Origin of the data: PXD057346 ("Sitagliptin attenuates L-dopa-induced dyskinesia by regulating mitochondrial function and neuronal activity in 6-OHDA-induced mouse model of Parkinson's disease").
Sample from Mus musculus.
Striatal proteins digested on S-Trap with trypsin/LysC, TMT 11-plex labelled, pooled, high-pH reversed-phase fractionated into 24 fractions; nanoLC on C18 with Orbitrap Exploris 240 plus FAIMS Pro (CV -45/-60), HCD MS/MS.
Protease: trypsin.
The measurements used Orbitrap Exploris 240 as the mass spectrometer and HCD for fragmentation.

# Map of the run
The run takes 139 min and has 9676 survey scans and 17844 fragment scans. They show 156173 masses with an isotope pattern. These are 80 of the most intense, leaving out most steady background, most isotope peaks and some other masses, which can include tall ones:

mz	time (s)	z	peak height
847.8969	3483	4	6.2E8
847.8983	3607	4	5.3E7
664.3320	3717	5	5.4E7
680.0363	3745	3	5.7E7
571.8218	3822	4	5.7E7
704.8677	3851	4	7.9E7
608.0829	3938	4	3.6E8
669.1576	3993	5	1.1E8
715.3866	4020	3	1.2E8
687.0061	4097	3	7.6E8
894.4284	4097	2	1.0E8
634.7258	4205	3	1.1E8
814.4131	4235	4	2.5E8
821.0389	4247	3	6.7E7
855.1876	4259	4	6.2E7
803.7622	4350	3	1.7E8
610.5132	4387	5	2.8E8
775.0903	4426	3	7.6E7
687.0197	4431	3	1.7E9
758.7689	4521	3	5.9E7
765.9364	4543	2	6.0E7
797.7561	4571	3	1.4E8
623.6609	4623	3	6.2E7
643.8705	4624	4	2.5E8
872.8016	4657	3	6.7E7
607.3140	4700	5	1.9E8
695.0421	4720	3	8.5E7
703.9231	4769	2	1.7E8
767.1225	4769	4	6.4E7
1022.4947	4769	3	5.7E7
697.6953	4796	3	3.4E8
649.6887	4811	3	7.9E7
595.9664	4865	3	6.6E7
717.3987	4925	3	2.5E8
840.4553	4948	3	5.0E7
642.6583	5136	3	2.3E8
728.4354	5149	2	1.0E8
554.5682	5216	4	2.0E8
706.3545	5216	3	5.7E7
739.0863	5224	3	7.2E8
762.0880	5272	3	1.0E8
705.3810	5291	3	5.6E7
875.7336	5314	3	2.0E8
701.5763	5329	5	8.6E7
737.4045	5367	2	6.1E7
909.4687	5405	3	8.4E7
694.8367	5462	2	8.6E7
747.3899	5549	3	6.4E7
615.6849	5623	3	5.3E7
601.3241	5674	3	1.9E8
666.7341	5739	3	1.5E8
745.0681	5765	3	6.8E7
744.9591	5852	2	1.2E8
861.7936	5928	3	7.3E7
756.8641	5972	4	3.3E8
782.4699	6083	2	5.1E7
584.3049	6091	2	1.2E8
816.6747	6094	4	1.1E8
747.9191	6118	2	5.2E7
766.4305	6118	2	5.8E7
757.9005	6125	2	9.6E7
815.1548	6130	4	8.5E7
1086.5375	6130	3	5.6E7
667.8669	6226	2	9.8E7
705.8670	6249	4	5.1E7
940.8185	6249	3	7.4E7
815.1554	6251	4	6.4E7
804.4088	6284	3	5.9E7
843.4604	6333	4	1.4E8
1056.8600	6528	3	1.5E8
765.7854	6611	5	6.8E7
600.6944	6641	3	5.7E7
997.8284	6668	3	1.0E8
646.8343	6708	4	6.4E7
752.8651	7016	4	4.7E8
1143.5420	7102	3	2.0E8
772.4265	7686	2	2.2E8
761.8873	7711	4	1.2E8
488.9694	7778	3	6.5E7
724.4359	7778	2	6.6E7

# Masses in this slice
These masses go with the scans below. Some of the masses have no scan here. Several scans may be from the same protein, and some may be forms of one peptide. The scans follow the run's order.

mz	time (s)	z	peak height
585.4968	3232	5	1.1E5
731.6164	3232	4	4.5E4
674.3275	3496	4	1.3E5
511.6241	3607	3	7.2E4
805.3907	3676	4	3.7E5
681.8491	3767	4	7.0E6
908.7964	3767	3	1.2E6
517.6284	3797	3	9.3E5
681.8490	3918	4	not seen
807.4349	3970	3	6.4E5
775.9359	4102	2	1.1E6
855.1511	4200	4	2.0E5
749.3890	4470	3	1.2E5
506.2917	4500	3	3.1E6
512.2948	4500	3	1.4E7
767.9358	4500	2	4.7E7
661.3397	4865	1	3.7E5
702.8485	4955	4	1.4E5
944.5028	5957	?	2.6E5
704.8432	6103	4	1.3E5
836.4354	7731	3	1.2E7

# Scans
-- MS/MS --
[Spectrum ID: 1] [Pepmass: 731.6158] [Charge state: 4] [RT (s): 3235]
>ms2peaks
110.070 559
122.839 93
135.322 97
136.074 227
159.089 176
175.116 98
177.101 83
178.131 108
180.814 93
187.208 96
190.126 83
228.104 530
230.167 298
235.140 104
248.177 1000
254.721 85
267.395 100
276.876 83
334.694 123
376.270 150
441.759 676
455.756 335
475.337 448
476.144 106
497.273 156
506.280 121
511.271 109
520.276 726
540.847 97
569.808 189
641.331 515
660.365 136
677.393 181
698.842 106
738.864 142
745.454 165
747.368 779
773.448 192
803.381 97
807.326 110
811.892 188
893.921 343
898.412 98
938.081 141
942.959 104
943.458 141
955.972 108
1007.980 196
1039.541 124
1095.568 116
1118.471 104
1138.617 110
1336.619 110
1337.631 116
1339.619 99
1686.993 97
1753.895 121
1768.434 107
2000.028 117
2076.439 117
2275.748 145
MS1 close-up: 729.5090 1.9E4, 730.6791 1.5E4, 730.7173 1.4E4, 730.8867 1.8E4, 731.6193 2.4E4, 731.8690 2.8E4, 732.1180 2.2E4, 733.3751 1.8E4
Likeliest peptide: (tmt)-LTESLHEVYEPDWYGREDVK(tmt)
Posterior probability: 99%
Explained peaks: 747.37 -> y10++; 520.28 -> b7++; 110.07 -> H immonium; 641.33 -> y8++; 475.34 -> y2; 455.76 -> b6++; 230.17 -> whole tag; 136.07 -> Y immonium; 773.45 -> b5; 569.81 -> b8++; 811.89 -> y11++; 159.09 -> W immonium; 745.45 -> a5; 376.27 -> y1; 738.86 -> y10-NH3++; 943.46 -> y13++ isotope; 660.37 -> b4; 1039.54 -> b7; 1138.62 -> b8; 511.27 -> b7-H2O++; 698.84 -> y9++; 942.96 -> y13++; 803.38 -> y11-NH3++

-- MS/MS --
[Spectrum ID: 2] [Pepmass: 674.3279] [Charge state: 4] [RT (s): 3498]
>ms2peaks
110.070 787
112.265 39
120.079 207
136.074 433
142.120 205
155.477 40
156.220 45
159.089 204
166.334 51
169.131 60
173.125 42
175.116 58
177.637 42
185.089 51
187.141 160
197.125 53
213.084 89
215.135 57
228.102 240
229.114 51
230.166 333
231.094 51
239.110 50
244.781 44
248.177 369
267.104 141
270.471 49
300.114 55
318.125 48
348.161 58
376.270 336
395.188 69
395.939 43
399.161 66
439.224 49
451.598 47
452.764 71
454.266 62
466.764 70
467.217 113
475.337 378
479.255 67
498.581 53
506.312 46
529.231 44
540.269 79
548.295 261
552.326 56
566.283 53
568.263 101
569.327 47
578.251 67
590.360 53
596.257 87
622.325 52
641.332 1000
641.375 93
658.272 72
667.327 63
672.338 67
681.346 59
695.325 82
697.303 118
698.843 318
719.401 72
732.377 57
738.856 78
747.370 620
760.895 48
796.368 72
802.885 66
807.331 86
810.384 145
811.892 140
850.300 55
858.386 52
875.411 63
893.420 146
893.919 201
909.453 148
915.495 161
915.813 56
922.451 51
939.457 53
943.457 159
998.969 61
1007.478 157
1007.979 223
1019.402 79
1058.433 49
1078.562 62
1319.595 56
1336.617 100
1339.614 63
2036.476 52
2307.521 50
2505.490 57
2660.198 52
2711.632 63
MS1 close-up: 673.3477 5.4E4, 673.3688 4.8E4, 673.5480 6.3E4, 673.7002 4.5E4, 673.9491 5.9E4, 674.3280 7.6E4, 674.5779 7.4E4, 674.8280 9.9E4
Against scan 1, the neutral mass is about 229.15 Da lighter. The peaks in common include scan 1's y1, y2, y8++, y9++, y10++ and y11++. Moved by the same mass: scan 1's b7 to 810.38, b8 to 909.45.
Likeliest peptide: LTESLHEVYEPDWYGREDVK(tmt)
Posterior probability: 99%
Explained peaks: 641.33 -> y8++; 110.07 -> H immonium; 747.37 -> y10++; 136.07 -> Y immonium; 475.34 -> y2; 376.27 -> y1; 230.17 -> whole tag; 698.84 -> y9++; 548.30 -> y7++; 1007.98 -> y14++ isotope; 159.09 -> W immonium; 893.92 -> y12++ isotope; 915.50 -> y6-NH3; 187.14 -> a2; 1007.48 -> y14++; 909.45 -> b8; 893.42 -> y12++; 810.38 -> b7; 267.10 -> internal HE; 811.89 -> y11++; 467.22 -> internal ESLH; 213.08 -> internal PD; 738.86 -> y10-NH3++; 719.40 -> y4; 466.76 -> y6++; 479.26 -> internal LHEV; 399.16 -> internal PDW; 802.89 -> y11-H2O++; 1078.56 -> y7-NH3; 998.97 -> y14-NH3++; 681.35 -> b6; 215.14 -> b2; 300.11 -> internal TES-H2O; 498.58 -> y10+++; 590.36 -> y3; 197.13 -> b2-H2O; 185.09 -> internal PD-CO; 231.09 -> internal TE; 229.11 -> internal EV; 239.11 -> internal HE-CO; 318.13 -> internal TES; 529.23 -> internal HEVY

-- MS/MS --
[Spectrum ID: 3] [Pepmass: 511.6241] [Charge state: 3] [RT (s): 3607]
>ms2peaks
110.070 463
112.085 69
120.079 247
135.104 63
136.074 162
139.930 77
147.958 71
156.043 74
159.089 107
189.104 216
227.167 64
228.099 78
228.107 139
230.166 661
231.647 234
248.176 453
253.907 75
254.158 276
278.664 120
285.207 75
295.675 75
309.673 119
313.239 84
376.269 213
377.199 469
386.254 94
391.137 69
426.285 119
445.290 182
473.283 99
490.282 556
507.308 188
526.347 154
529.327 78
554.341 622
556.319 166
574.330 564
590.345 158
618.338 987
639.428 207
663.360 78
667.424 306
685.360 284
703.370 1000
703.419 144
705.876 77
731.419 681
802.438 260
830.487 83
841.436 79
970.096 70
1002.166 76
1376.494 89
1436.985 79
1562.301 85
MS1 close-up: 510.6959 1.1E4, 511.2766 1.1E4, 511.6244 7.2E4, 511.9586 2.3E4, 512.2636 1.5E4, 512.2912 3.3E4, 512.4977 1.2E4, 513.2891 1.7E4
Likeliest peptide: (tmt)-M(ox)LQLVEES(-h2o)K(tmt)
Posterior probability: 90%
Explained peaks: 703.37 -> y4; 618.34 -> b3; 731.42 -> b4; 230.17 -> whole tag; 554.34 -> b3-CH4SO; 574.33 -> y3; 490.28 -> b2; 377.20 -> b1; 667.42 -> b4-CH4SO; 685.36 -> y4-H2O; 802.44 -> y5; 376.27 -> y1; 445.29 -> y2; 556.32 -> y3-H2O; 590.35 -> a3; 278.66 -> y3-H2O++; 426.29 -> b2-CH4SO; 830.49 -> b5

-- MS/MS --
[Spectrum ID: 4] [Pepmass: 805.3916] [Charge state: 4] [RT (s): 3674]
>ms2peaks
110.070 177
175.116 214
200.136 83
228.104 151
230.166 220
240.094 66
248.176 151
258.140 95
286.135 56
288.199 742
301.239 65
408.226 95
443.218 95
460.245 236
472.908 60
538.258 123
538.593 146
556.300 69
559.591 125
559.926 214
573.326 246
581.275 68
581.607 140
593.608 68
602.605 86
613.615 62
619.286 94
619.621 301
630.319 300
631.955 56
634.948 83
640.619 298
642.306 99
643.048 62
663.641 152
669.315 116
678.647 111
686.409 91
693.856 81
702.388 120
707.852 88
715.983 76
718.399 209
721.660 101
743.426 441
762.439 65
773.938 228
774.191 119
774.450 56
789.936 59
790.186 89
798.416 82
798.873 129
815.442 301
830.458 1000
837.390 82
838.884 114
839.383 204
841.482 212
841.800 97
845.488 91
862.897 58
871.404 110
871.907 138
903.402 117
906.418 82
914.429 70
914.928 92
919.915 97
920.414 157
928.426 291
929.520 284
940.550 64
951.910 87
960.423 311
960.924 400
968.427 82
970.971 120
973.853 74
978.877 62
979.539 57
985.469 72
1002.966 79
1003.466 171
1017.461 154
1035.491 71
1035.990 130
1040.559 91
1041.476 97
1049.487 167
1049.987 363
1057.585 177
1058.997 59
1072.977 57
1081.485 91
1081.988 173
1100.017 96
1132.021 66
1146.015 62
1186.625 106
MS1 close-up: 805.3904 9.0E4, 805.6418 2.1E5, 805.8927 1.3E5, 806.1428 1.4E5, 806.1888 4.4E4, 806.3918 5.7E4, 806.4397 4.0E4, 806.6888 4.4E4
Likeliest peptide: (tmt)-RVTNDARENEM(ox)DENLEQVSGIIGN(deam)LR
Posterior probability: 99%
Explained peaks: 830.46 -> y8; 288.20 -> y2; 743.43 -> y7; 960.92 -> b14++ isotope; 960.42 -> b14++; 815.44 -> b5; 640.62 -> b14+++; 929.52 -> y9; 573.33 -> y5; 460.25 -> y4; 230.17 -> whole tag; 175.12 -> y1; 559.93 -> b12+++ isotope; 839.38 -> b12++ isotope; 1057.59 -> y10; 1081.99 -> b16++ isotope; 559.59 -> b12+++; 903.40 -> b13++; 838.88 -> b12++; 1186.63 -> y11; 443.22 -> y4-NH3; 408.23 -> b5++; 258.14 -> internal SGI; 1040.56 -> y10-NH3; 1081.49 -> b16++; 686.41 -> y6; 707.85 -> b10++; 951.91 -> b14-NH3++; 602.61 -> b13+++; 798.42 -> b5-NH3; 556.30 -> y5-NH3; 1072.98 -> b16-NH3++; 286.14 -> internal IGN(deam)

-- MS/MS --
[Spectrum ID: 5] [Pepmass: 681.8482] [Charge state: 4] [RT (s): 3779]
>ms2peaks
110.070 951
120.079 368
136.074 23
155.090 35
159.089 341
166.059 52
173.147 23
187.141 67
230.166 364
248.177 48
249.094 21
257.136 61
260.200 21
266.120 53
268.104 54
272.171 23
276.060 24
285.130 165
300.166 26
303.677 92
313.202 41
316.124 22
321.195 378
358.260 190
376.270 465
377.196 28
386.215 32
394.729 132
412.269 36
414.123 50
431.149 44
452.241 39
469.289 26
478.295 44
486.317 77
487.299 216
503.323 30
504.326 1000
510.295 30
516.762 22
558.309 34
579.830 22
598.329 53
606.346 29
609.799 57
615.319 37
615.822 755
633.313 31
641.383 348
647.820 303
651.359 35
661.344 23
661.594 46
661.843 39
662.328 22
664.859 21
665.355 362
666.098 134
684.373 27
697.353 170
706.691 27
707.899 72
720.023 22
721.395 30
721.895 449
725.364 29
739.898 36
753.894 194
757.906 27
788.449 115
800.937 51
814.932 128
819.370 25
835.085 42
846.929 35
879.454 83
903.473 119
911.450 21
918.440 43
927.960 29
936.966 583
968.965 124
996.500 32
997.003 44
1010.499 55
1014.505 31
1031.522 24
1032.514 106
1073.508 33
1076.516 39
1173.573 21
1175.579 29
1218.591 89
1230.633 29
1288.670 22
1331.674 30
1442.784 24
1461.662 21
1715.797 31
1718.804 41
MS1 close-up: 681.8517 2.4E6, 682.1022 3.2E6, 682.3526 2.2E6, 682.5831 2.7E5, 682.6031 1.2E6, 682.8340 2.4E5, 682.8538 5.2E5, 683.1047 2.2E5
Likeliest peptide: (tmt)-M(ox)VGEK(tmt)C(cam)DVLWEDFHQK(tmt)
Posterior probability: 99%
Explained peaks: 504.33 -> y2; 110.07 -> H immonium; 376.27 -> y1; 321.20 -> y3++; 120.08 -> F immonium; 230.17 -> whole tag; 641.38 -> y3; 159.09 -> W immonium; 647.82 -> b7++; 487.30 -> y2-NH3; 753.89 -> b9++; 358.26 -> y1-H2O; 697.35 -> b8++; 285.13 -> internal FH; 394.73 -> y4++; 968.97 -> b12++; 903.47 -> y5; 788.45 -> y4; 1032.51 -> y6; 1218.59 -> y7; 486.32 -> y2-H2O; 257.14 -> internal FH-CO; 609.80 -> y7++; 266.12 -> internal HQ; 598.33 -> b4-CH4SO; 431.15 -> internal WED; 452.24 -> y5++; 412.27 -> b2-CH4SO; 846.93 -> b10++; 386.22 -> y4-NH3++; 1014.51 -> y6-H2O; 633.31 -> internal K(tmt)C(cam)D; 510.30 -> b5++; 1331.67 -> y8; 1230.63 -> b7-CH4SO; 377.20 -> b1; 300.17 -> internal LW; 469.29 -> b3-CH4SO; 276.06 -> internal C(cam)D; 1442.78 -> b9-CH4SO; 272.17 -> internal LW-CO; 516.76 -> y6++; 316.12 -> internal WE; 662.33 -> b4; 911.45 -> b11++

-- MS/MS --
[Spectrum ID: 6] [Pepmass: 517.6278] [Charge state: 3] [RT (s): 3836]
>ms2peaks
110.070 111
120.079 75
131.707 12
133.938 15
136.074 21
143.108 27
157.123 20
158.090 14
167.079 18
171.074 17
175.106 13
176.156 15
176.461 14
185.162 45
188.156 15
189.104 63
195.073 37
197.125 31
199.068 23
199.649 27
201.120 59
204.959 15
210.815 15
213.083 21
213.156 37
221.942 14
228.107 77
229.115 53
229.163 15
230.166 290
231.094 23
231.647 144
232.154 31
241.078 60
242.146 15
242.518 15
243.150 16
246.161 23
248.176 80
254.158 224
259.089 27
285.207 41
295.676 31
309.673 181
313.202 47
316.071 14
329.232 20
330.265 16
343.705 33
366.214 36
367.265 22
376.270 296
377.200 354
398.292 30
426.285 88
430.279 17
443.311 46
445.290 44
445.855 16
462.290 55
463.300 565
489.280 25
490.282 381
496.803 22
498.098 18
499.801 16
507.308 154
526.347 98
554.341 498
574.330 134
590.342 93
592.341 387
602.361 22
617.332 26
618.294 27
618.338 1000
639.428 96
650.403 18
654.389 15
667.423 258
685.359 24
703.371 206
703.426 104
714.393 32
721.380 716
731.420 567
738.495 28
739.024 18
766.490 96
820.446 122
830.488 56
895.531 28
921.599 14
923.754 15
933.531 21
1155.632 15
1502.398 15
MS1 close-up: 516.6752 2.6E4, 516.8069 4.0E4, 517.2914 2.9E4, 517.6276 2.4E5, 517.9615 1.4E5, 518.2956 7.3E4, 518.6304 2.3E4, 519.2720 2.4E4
Compared with scan 3, the neutral mass is about 18.01 Da heavier. Recurring here: that scan's b1, b2, b3, b4, b5 and y1. Moved by the same mass: scan 3's y2 to 463.30, y3 to 592.34, y4 to 721.38, y5 to 820.45.
Likeliest peptide: (tmt)-M(ox)LQLVEESK(tmt)
Posterior probability: 99%
Explained peaks: 618.34 -> b3; 721.38 -> y4; 731.42 -> b4; 463.30 -> y2; 554.34 -> b3-CH4SO; 592.34 -> y3; 490.28 -> b2; 377.20 -> b1; 376.27 -> y1; 230.17 -> whole tag; 667.42 -> b4-CH4SO; 703.37 -> y4-H2O; 574.33 -> y3-H2O; 820.45 -> y5; 703.43 -> a4; 766.49 -> b5-CH4SO; 590.34 -> a3; 426.29 -> b2-CH4SO; 241.08 -> internal EE-H2O; 201.12 -> internal VE-CO; 830.49 -> b5; 462.29 -> a2; 229.12 -> internal VE; 185.16 -> internal LV-CO; 445.29 -> y2-H2O; 213.16 -> internal LV; 714.39 -> b4-NH3; 232.15 -> y2++; 895.53 -> b6-CH4SO; 259.09 -> internal EE; 231.09 -> internal EE-CO; 933.53 -> y6; 242.15 -> internal LQ

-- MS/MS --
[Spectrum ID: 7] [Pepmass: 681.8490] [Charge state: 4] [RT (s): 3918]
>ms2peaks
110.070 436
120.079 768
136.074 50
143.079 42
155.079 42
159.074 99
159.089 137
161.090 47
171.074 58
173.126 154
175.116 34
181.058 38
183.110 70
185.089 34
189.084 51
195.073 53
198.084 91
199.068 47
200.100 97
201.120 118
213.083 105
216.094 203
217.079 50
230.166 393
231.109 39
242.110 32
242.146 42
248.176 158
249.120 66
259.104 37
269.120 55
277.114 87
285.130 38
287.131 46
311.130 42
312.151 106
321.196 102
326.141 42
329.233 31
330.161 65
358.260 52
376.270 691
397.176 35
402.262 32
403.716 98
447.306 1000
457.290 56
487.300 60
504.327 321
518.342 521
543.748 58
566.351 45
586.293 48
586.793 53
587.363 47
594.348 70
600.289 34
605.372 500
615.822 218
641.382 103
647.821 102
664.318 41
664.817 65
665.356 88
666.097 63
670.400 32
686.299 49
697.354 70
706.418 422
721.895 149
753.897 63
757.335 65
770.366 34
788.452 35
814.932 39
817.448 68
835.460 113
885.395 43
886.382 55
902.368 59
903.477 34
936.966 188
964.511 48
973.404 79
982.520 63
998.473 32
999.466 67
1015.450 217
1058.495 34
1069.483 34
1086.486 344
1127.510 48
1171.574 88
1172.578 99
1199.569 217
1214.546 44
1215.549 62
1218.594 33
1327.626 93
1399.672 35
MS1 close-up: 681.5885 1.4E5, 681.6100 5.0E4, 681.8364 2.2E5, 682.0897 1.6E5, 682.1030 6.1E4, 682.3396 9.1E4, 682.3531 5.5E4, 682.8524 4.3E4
The same precursor as scan 5, but 2 min later. Shared peaks include scan 5's b9++, y1, y2, y3, y3++, y4, y5 and y7.
Likeliest peptide: (tmt)-M(ox)VGEK(tmt)C(cam)DVLWEDFHQK(tmt)
Posterior probability: 99%
Explained peaks: 120.08 -> F immonium; 376.27 -> y1; 110.07 -> H immonium; 230.17 -> whole tag; 504.33 -> y2; 159.09 -> W immonium; 641.38 -> y3; 321.20 -> y3++; 647.82 -> b7++; 697.35 -> b8++; 753.90 -> b9++; 487.30 -> y2-NH3; 358.26 -> y1-H2O; 788.45 -> y4; 903.48 -> y5; 1218.59 -> y7

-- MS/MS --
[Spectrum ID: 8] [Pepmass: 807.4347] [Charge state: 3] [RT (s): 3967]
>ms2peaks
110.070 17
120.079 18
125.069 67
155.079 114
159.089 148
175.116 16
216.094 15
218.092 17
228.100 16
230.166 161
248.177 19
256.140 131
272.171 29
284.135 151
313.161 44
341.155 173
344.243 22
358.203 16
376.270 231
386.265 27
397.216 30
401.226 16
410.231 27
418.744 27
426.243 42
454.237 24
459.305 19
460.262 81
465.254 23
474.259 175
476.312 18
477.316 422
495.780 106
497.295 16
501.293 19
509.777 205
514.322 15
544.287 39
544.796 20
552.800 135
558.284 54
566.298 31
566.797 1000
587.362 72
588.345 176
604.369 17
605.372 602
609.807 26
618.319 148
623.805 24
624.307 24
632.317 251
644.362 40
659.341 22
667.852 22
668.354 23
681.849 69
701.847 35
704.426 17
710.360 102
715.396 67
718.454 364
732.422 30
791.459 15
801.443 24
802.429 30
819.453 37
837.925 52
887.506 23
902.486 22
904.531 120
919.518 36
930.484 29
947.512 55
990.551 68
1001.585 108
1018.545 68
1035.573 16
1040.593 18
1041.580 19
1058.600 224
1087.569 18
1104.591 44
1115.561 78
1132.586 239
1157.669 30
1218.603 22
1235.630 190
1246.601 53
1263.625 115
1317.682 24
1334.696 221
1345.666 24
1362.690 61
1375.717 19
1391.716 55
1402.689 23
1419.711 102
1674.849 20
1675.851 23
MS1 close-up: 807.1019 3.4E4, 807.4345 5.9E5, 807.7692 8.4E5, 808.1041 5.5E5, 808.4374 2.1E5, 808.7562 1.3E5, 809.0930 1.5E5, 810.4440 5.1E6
Likeliest peptide: (tmt)-RQFASQANMVGPWIQTK(tmt)
Posterior probability: 99%
Explained peaks: 566.80 -> b8++; 605.37 -> y3; 477.32 -> y2; 718.45 -> y4; 632.32 -> b9++; 1132.59 -> b8; 376.27 -> y1; 1058.60 -> y7; 1334.70 -> a10; 509.78 -> b7++; 1235.63 -> a9; 588.35 -> y3-NH3; 474.26 -> b6++; 341.16 -> internal GPW; 230.17 -> whole tag; 284.14 -> internal PW; 159.09 -> W immonium; 256.14 -> internal PW-CO; 904.53 -> y5; 1263.63 -> b9; 155.08 -> internal GP; 1001.59 -> y6; 1419.71 -> b11; 710.36 -> b11++; 1115.56 -> b8-NH3; 587.36 -> y3-H2O; 681.85 -> b10++; 990.55 -> a7; 1018.55 -> b7; 715.40 -> b4-NH3; 1362.69 -> b10; 1391.72 -> a11; 947.51 -> b6; 558.28 -> b8-NH3++; 1246.60 -> b9-NH3; 1104.59 -> a8; 644.36 -> b3-NH3; 819.45 -> b5; 919.52 -> a6; 701.85 -> b11-NH3++; 1157.67 -> y8; 397.22 -> internal PWI; 802.43 -> b5-NH3; 732.42 -> b4; 930.48 -> b6-NH3; 410.23 -> b5++; 386.27 -> b1; 1345.67 -> b10-NH3; 624.31 -> b9-NH3++ isotope; 454.24 -> internal GPWI; 623.81 -> b9-NH3++; 465.25 -> b6-H2O++; 1402.69 -> b11-NH3; 887.51 -> y5-NH3; 459.31 -> y2-H2O; 501.29 -> y6++; 1041.58 -> y7-NH3; 120.08 -> F immonium; 1040.59 -> y7-H2O; 704.43 -> a4; 358.20 -> b4-NH3++; 497.30 -> b2-NH3; 401.23 -> b5-H2O++; 514.32 -> b2; 216.09 -> internal SQ; 791.46 -> a5

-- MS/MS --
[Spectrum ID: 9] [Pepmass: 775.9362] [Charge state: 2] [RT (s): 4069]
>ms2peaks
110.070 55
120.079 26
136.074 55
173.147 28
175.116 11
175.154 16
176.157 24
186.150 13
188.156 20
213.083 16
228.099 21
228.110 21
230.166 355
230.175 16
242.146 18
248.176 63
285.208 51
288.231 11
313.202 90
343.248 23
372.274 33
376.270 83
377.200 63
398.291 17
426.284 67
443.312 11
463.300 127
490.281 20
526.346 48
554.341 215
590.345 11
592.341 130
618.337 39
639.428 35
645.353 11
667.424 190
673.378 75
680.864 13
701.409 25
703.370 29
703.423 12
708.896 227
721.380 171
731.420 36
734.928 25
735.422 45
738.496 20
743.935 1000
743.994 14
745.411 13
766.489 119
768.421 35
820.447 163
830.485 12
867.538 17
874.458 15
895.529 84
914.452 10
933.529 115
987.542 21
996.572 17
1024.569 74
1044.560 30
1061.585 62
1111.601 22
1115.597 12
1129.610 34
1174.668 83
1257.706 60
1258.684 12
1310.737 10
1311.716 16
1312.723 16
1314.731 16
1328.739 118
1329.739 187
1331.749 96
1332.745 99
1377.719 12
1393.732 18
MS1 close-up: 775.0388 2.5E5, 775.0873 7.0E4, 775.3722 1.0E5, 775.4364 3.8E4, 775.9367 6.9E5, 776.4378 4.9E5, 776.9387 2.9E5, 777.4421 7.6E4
Same neutral mass as scan 6, in a different charge state, but 4 min later. The peaks in common include that scan's b4, b5, y1, y2, y3, y4, y5 and y6.
Likeliest peptide: (tmt)-M(ox)LQLVEESK(tmt)
Posterior probability: 99%
Explained peaks: 743.94 -> precursor-CH4SO++; 230.17 -> whole tag; 554.34 -> b3-CH4SO; 667.42 -> b4-CH4SO; 721.38 -> y4; 820.45 -> y5; 592.34 -> y3; 463.30 -> y2; 766.49 -> b5-CH4SO; 933.53 -> y6; 895.53 -> b6-CH4SO; 1174.67 -> y8; 376.27 -> y1; 1024.57 -> b7-CH4SO; 426.28 -> b2-CH4SO; 377.20 -> b1; 1061.59 -> y7; 618.34 -> b3; 731.42 -> b4; 1044.56 -> y7-NH3; 703.37 -> y4-H2O; 1111.60 -> b8-CH4SO; 490.28 -> b2; 703.42 -> a4; 830.49 -> b5; 590.35 -> a3

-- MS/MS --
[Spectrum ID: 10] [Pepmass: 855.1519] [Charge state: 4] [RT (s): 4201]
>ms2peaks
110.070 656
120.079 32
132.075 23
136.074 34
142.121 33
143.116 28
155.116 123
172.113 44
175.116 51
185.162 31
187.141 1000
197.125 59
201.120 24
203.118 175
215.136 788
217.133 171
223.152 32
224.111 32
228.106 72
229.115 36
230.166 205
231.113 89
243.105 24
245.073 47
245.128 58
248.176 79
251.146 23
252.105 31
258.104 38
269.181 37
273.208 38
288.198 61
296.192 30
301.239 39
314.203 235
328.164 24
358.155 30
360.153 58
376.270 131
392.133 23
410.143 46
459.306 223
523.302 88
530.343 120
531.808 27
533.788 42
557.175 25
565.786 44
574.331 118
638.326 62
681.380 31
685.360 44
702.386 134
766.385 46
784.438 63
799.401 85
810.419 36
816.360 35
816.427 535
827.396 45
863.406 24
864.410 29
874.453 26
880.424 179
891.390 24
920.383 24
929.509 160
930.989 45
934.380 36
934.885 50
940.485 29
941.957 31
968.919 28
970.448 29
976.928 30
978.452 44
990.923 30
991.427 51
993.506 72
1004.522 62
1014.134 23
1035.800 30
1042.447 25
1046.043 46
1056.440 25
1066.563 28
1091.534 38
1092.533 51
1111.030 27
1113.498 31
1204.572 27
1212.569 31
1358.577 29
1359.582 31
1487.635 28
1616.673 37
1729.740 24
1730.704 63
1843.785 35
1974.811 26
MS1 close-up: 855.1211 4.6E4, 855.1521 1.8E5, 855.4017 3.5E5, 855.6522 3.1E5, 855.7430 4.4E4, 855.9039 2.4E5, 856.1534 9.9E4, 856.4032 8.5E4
Likeliest peptide: TLVMLDEQGEQLDRVEEGMNHINQDM(ox)K(tmt)
Posterior probability: 90%
Explained peaks: 187.14 -> a2; 215.14 -> b2; 110.07 -> H immonium; 816.43 -> y5-CH4SO; 314.20 -> b3; 459.31 -> y2-CH4SO; 230.17 -> whole tag; 880.42 -> y5; 203.12 -> internal VM-CO; 217.13 -> internal ML-CO; 929.51 -> y6-CH4SO; 702.39 -> y4-CH4SO; 376.27 -> y1; 574.33 -> y3-CH4SO; 231.11 -> internal VM; 523.30 -> y2; 993.51 -> y6; 638.33 -> y3; 197.13 -> b2-H2O; 360.15 -> internal MLD; 245.13 -> internal ML; 245.07 -> internal DE; 766.39 -> y4; 565.79 -> y7++; 533.79 -> y7-CH4SO++; 258.10 -> internal EQ; 229.12 -> internal LD; 223.15 -> internal HI-CO; 224.11 -> internal NH-CO; 252.11 -> internal NH; 296.19 -> b3-H2O; 358.16 -> internal LDE; 970.45 -> b9-NH3; 1066.56 -> y7-CH4SO; 863.41 -> y5-NH3; 243.11 -> internal NQ; 201.12 -> internal LD-CO; 251.15 -> internal HI

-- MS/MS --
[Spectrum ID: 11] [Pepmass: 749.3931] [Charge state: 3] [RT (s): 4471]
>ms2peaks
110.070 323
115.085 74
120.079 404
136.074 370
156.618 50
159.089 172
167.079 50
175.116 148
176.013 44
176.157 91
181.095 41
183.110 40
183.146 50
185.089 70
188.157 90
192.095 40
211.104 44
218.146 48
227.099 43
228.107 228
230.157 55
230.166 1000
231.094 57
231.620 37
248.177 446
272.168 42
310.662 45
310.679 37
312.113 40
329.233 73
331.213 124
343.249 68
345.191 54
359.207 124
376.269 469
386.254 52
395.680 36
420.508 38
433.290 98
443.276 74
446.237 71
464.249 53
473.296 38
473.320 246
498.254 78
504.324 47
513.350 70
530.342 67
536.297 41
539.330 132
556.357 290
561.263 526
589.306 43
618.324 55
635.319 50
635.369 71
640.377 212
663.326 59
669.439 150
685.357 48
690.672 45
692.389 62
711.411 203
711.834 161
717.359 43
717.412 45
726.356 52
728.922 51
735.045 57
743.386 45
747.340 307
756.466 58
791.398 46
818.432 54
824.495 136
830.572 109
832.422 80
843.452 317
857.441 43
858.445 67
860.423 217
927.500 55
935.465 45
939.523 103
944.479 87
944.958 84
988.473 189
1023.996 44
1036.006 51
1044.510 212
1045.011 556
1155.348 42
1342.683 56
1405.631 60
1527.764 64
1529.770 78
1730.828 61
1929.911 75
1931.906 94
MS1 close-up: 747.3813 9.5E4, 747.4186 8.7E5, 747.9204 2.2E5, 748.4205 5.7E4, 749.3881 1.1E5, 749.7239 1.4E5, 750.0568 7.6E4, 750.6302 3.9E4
Likeliest peptide: (tmt)-ESDWLQYRDLATYK(tmt)
Posterior probability: 99%
Explained peaks: 230.17 -> whole tag; 561.26 -> b3; 376.27 -> y1; 136.07 -> Y immonium; 843.45 -> y11++; 747.34 -> b4; 860.42 -> b5; 640.38 -> y3; 711.41 -> y4; 988.47 -> b6; 159.09 -> W immonium; 711.83 -> b9++; 824.50 -> y5; 539.33 -> y2; 359.21 -> b1; 331.21 -> a1; 939.52 -> y6; 944.48 -> y13++; 832.42 -> a5; 446.24 -> b2; 1405.63 -> b9-NH3; 685.36 -> y9-NH3++; 743.39 -> precursor-H2O+++; 935.47 -> y13-H2O++

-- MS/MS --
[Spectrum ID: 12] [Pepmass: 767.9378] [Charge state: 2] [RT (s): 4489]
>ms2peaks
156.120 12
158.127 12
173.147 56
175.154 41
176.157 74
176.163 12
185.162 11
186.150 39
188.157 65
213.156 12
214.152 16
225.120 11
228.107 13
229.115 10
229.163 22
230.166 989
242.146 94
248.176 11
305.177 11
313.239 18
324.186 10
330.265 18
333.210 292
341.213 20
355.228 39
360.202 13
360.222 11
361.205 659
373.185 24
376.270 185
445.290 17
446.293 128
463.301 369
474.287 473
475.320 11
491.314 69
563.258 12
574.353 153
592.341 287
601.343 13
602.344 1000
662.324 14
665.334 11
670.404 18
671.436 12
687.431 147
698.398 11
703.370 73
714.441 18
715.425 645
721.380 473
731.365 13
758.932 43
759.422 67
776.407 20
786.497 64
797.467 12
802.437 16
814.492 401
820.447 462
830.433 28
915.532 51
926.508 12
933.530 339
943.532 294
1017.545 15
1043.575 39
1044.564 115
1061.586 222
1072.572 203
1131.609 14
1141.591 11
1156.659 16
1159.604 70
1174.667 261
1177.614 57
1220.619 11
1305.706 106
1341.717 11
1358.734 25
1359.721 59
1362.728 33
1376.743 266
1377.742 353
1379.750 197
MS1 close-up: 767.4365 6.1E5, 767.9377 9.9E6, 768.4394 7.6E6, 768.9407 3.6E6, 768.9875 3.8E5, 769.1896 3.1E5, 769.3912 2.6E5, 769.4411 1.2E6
Compared with scan 9, the neutral mass is about 16.00 Da lighter. Shared peaks include scan 9's y1, y2, y3, y4, y5, y6, y7 and y8. Moved by the same mass: that scan's b1 to 361.21, b2 to 474.29, b3 to 602.34, b4 to 715.43, b5 to 814.49.
Likeliest peptide: (tmt)-MLQLVEESK(tmt)
Posterior probability: 99%
Explained peaks: 602.34 -> b3; 230.17 -> whole tag; 361.21 -> b1; 715.43 -> b4; 474.29 -> b2; 721.38 -> y4; 820.45 -> y5; 814.49 -> b5; 463.30 -> y2; 933.53 -> y6; 943.53 -> b6; 333.21 -> a1; 592.34 -> y3; 1174.67 -> y8; 1061.59 -> y7; 1072.57 -> b7; 376.27 -> y1; 574.35 -> a3; 687.43 -> a4; 446.29 -> a2; 1044.56 -> y7-NH3; 242.15 -> internal LQ; 703.37 -> y4-H2O; 1159.60 -> b8; 759.42 -> precursor-NH3++; 786.50 -> a5; 915.53 -> a6; 758.93 -> precursor-H2O++; 1043.58 -> y7-H2O; 355.23 -> internal LQL; 341.21 -> internal QLV; 445.29 -> y2-H2O; 1156.66 -> y8-H2O; 802.44 -> y5-H2O; 214.15 -> internal LQ-CO; 1131.61 -> a8; 213.16 -> internal LV; 926.51 -> b6-NH3; 797.47 -> b5-NH3; 698.40 -> b4-NH3; 185.16 -> internal LV-CO; 1141.59 -> b8-H2O; 229.12 -> internal VE

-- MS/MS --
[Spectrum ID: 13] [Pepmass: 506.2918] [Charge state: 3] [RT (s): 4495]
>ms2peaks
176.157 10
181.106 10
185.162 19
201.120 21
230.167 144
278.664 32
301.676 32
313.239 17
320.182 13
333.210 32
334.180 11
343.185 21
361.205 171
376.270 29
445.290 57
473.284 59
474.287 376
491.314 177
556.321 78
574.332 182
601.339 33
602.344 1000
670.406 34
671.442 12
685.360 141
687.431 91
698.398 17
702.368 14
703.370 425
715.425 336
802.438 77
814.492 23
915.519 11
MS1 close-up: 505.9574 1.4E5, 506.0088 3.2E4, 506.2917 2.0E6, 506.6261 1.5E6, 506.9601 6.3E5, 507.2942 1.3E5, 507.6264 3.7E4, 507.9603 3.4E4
Against scan 3, the neutral mass is about 16.00 Da lighter. Recurring here: scan 3's y1, y2, y3, y4 and y5. Moved by the same mass: that scan's b1 to 361.21, b2 to 474.29, b3 to 602.34, b4 to 715.43, b5 to 814.49.
Likeliest peptide: (tmt)-MLQLVEES(-h2o)K(tmt)
Posterior probability: 85%
Explained peaks: 602.34 -> b3; 703.37 -> y4; 474.29 -> b2; 715.43 -> b4; 574.33 -> y3; 361.21 -> b1; 230.17 -> whole tag; 685.36 -> y4-H2O; 687.43 -> a4; 556.32 -> y3-H2O; 802.44 -> y5; 445.29 -> y2; 333.21 -> a1; 278.66 -> y3-H2O++; 376.27 -> y1; 814.49 -> b5; 343.19 -> y4-H2O++; 698.40 -> b4-NH3; 915.52 -> y6

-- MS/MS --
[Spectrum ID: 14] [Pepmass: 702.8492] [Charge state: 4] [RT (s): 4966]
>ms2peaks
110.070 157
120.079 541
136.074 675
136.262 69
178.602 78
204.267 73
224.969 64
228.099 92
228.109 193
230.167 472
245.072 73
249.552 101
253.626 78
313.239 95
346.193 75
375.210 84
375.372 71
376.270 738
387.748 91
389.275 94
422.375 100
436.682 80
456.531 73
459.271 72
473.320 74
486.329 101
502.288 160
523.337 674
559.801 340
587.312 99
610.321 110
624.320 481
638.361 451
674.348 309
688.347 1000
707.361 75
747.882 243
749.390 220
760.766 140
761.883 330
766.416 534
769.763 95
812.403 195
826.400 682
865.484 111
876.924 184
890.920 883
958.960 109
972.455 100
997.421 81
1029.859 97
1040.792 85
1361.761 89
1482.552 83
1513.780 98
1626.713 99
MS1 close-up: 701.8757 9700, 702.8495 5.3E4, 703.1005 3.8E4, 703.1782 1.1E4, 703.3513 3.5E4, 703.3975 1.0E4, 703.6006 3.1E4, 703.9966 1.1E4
Likeliest peptide: (tmt)-ADETK(tmt)DEQFEEYVQN(deam)FK(tmt)
Posterior probability: 99%
Explained peaks: 688.35 -> b8++; 890.92 -> b11++; 376.27 -> y1; 826.40 -> b10++; 136.07 -> Y immonium; 523.34 -> y2; 120.08 -> F immonium; 766.42 -> y4; 624.32 -> b7++; 230.17 -> whole tag; 638.36 -> y3; 559.80 -> b6++; 761.88 -> b9++; 749.39 -> y4-NH3; 502.29 -> b5++; 865.48 -> y5; 972.46 -> b12++; 245.07 -> internal DE

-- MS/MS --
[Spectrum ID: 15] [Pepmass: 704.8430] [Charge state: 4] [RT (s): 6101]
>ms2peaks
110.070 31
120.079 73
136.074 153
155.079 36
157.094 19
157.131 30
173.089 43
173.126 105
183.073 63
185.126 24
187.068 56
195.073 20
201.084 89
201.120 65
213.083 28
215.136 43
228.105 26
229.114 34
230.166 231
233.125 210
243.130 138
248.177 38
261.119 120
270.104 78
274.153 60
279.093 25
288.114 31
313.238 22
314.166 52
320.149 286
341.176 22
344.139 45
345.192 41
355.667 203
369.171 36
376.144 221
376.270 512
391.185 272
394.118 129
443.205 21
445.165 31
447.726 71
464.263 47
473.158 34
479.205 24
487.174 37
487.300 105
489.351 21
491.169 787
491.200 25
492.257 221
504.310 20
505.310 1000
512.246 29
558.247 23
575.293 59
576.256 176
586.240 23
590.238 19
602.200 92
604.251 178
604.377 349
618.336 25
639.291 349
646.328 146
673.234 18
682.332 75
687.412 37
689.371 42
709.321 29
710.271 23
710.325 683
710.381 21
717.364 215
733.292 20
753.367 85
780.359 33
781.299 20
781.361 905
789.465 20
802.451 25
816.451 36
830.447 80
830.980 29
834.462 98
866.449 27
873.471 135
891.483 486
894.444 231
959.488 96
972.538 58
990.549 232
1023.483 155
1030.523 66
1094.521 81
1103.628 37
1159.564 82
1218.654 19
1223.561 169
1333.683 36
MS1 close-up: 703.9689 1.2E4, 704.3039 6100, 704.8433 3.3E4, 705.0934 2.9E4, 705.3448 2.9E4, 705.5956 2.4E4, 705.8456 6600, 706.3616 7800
Likeliest peptide: (tmt)-DFM(ox)AALEAEPYDDIVGETVEK(tmt)
Posterior probability: 99%
Explained peaks: 505.31 -> y2; 781.36 -> b5; 491.17 -> internal PYDD; 710.33 -> b4; 376.27 -> y1; 891.48 -> y6; 604.38 -> y3; 639.29 -> b3; 990.55 -> y7; 230.17 -> whole tag; 894.44 -> b6; 492.26 -> b2; 376.14 -> internal PYD; 717.36 -> b5-CH4SO; 233.13 -> internal PY-CO; 604.25 -> internal PYDDI; 1223.56 -> b9; 1023.48 -> b7; 136.07 -> Y immonium; 646.33 -> b4-CH4SO; 243.13 -> internal LE; 873.47 -> y6-H2O; 394.12 -> internal YDD; 261.12 -> internal PY; 173.13 -> internal TV-CO; 487.30 -> y2-H2O; 834.46 -> y5; 959.49 -> b7-CH4SO; 201.08 -> internal EA; 753.37 -> a5; 1159.56 -> b9-CH4SO; 1094.52 -> b8; 830.45 -> b6-CH4SO; 270.10 -> internal GET-H2O; 682.33 -> a4; 120.08 -> F immonium; 1030.52 -> b8-CH4SO; 201.12 -> internal TV; 183.07 -> internal EA-H2O; 575.29 -> b3-CH4SO; 972.54 -> y7-H2O; 187.07 -> internal GE; 314.17 -> internal ALE; 464.26 -> a2; 344.14 -> internal DDI; 215.14 -> internal LE-CO; 173.09 -> internal EA-CO; 345.19 -> b1; 687.41 -> y4-H2O; 1103.63 -> y8; 1333.68 -> y10; 816.45 -> y5-H2O; 229.11 -> internal DI; 288.11 -> internal GET; 157.13 -> internal AL-CO; 866.45 -> a6; 279.09 -> internal YD; 185.13 -> internal AL; 443.21 -> internal LEAE; 1218.65 -> y9; 157.09 -> internal VG

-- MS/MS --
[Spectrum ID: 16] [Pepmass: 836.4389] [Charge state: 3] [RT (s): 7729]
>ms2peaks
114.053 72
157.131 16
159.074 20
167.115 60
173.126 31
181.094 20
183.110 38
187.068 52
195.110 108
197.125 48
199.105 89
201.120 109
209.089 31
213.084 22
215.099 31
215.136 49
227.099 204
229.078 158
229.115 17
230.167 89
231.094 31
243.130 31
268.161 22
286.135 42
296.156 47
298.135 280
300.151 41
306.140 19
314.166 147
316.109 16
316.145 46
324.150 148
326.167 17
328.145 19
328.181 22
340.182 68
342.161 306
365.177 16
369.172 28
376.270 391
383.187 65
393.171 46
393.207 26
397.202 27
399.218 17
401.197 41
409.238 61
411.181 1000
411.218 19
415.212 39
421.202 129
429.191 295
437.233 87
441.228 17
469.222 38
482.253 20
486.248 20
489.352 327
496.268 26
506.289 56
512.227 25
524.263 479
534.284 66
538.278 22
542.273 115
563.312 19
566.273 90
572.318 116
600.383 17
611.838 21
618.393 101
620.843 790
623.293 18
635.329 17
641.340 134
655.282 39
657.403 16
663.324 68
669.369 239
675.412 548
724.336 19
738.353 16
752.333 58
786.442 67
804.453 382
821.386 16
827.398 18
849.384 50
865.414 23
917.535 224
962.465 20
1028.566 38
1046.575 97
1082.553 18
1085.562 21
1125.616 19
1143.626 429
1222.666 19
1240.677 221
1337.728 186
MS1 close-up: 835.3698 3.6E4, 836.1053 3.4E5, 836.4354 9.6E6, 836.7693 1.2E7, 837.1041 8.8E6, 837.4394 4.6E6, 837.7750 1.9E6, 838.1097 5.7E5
Likeliest peptide: (ac)-ADLSLVDALTEPPPEIEGEIK(tmt)
Posterior probability: 99%
Explained peaks: 411.18 -> b4-H2O; 620.84 -> y9++; 675.41 -> y4; 524.26 -> b5-H2O; 1143.63 -> y8; 376.27 -> y1; 804.45 -> y5; 489.35 -> y2; 342.16 -> b3; 429.19 -> b4; 298.14 -> internal DLS-H2O; 669.37 -> y10++; 917.54 -> y6; 1240.68 -> y9; 227.10 -> internal EP; 1337.73 -> y10; 229.08 -> b2; 324.15 -> b3-H2O; 314.17 -> a3; 641.34 -> b6; 421.20 -> internal EPPP; 572.32 -> y8++; 542.27 -> b5; 201.12 -> internal LS; 195.11 -> internal PP; 618.39 -> y3; 1046.58 -> y7; 566.27 -> internal PPEIE; 199.11 -> internal EP-CO; 230.17 -> whole tag; 437.23 -> internal PPEI; 114.05 -> b1; 663.32 -> internal PPPEIE; 340.18 -> internal PEI; 786.44 -> y5-H2O; 534.28 -> internal PPPEI; 167.12 -> internal PP-CO; 187.07 -> internal DA; 215.14 -> internal LT; 197.13 -> internal LT-H2O; 316.15 -> internal DLS; 286.14 -> internal VDA; 401.20 -> a4; 300.15 -> internal DAL; 655.28 -> internal PEIEGE; 415.21 -> internal SLVD; 183.11 -> internal LS-H2O; 1028.57 -> y7-H2O; 469.22 -> internal PEIE; 215.10 -> internal VD; 209.09 -> internal EP-H2O; 231.09 -> internal TE; 173.13 -> internal LS-CO; 243.13 -> internal EI; 328.18 -> internal LVD; 213.08 -> internal TE-H2O; 611.84 -> y9-H2O++; 159.07 -> internal DA-CO; 328.15 -> internal TEP; 1222.67 -> y9-H2O; 1125.62 -> y8-H2O; 563.31 -> y8-H2O++; 827.40 -> b8; 623.29 -> internal PPEIEG; 600.38 -> y3-H2O; 399.22 -> internal LVDA; 229.12 -> internal DL; 441.23 -> internal LTEP; 738.35 -> b7-H2O; 316.11 -> internal EGE; 657.40 -> y4-H2O

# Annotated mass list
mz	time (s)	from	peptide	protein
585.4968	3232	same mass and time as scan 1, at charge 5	(tmt)-LTESLHEVYEPDWYGREDVK(tmt)	Amph
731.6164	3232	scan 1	(tmt)-LTESLHEVYEPDWYGREDVK(tmt)	Amph
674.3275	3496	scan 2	LTESLHEVYEPDWYGREDVK(tmt)	Amph
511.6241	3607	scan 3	(tmt)-M(ox)LQLVEES(-h2o)K(tmt)	Snap25
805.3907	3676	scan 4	(tmt)-RVTNDARENEM(ox)DENLEQVSGIIGN(deam)LR	Snap25
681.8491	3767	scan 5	(tmt)-M(ox)VGEK(tmt)C(cam)DVLWEDFHQK(tmt)	Amph
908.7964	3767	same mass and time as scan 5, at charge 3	(tmt)-M(ox)VGEK(tmt)C(cam)DVLWEDFHQK(tmt)	Amph
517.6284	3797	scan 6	(tmt)-M(ox)LQLVEESK(tmt)	Snap25
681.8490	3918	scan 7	(tmt)-M(ox)VGEK(tmt)C(cam)DVLWEDFHQK(tmt)	Amph
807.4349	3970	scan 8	(tmt)-RQFASQANMVGPWIQTK(tmt)	Actn4
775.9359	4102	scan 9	(tmt)-M(ox)LQLVEESK(tmt)	Snap25
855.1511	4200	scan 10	TLVMLDEQGEQLDRVEEGMNHINQDM(ox)K(tmt)	a variant or close relative of Snap25
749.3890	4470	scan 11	(tmt)-ESDWLQYRDLATYK(tmt)	Amph
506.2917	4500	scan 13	(tmt)-MLQLVEES(-h2o)K(tmt)	Snap25
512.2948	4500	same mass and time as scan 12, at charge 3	(tmt)-MLQLVEESK(tmt)	Snap25
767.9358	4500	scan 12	(tmt)-MLQLVEESK(tmt)	Snap25
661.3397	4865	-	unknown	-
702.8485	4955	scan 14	(tmt)-ADETK(tmt)DEQFEEYVQN(deam)FK(tmt)	Amph
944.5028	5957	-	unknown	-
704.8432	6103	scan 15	(tmt)-DFM(ox)AALEAEPYDDIVGETVEK(tmt)	Map4
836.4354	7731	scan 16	(ac)-ADLSLVDALTEPPPEIEGEIK(tmt)	Map4

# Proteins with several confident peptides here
- Scans 1, 2, 5, 7, 11 and 14: 4 peptides of Amphiphysin (Amph, Q7TQF7). These scans cover residues 31-47, 77-112 and 661-674 of its 686 residues.
- Scans 3, 4, 6, 9, 10, 12 and 13: 3 peptides of Synaptosomal-associated protein 25 (Snap25, P60879) or of its close relatives.
- Scans 15 and 16: 2 peptides of Microtubule-associated protein 4 (Map4, P27546). These scans cover residues 2-22 and 24-44 of its 1125 residues.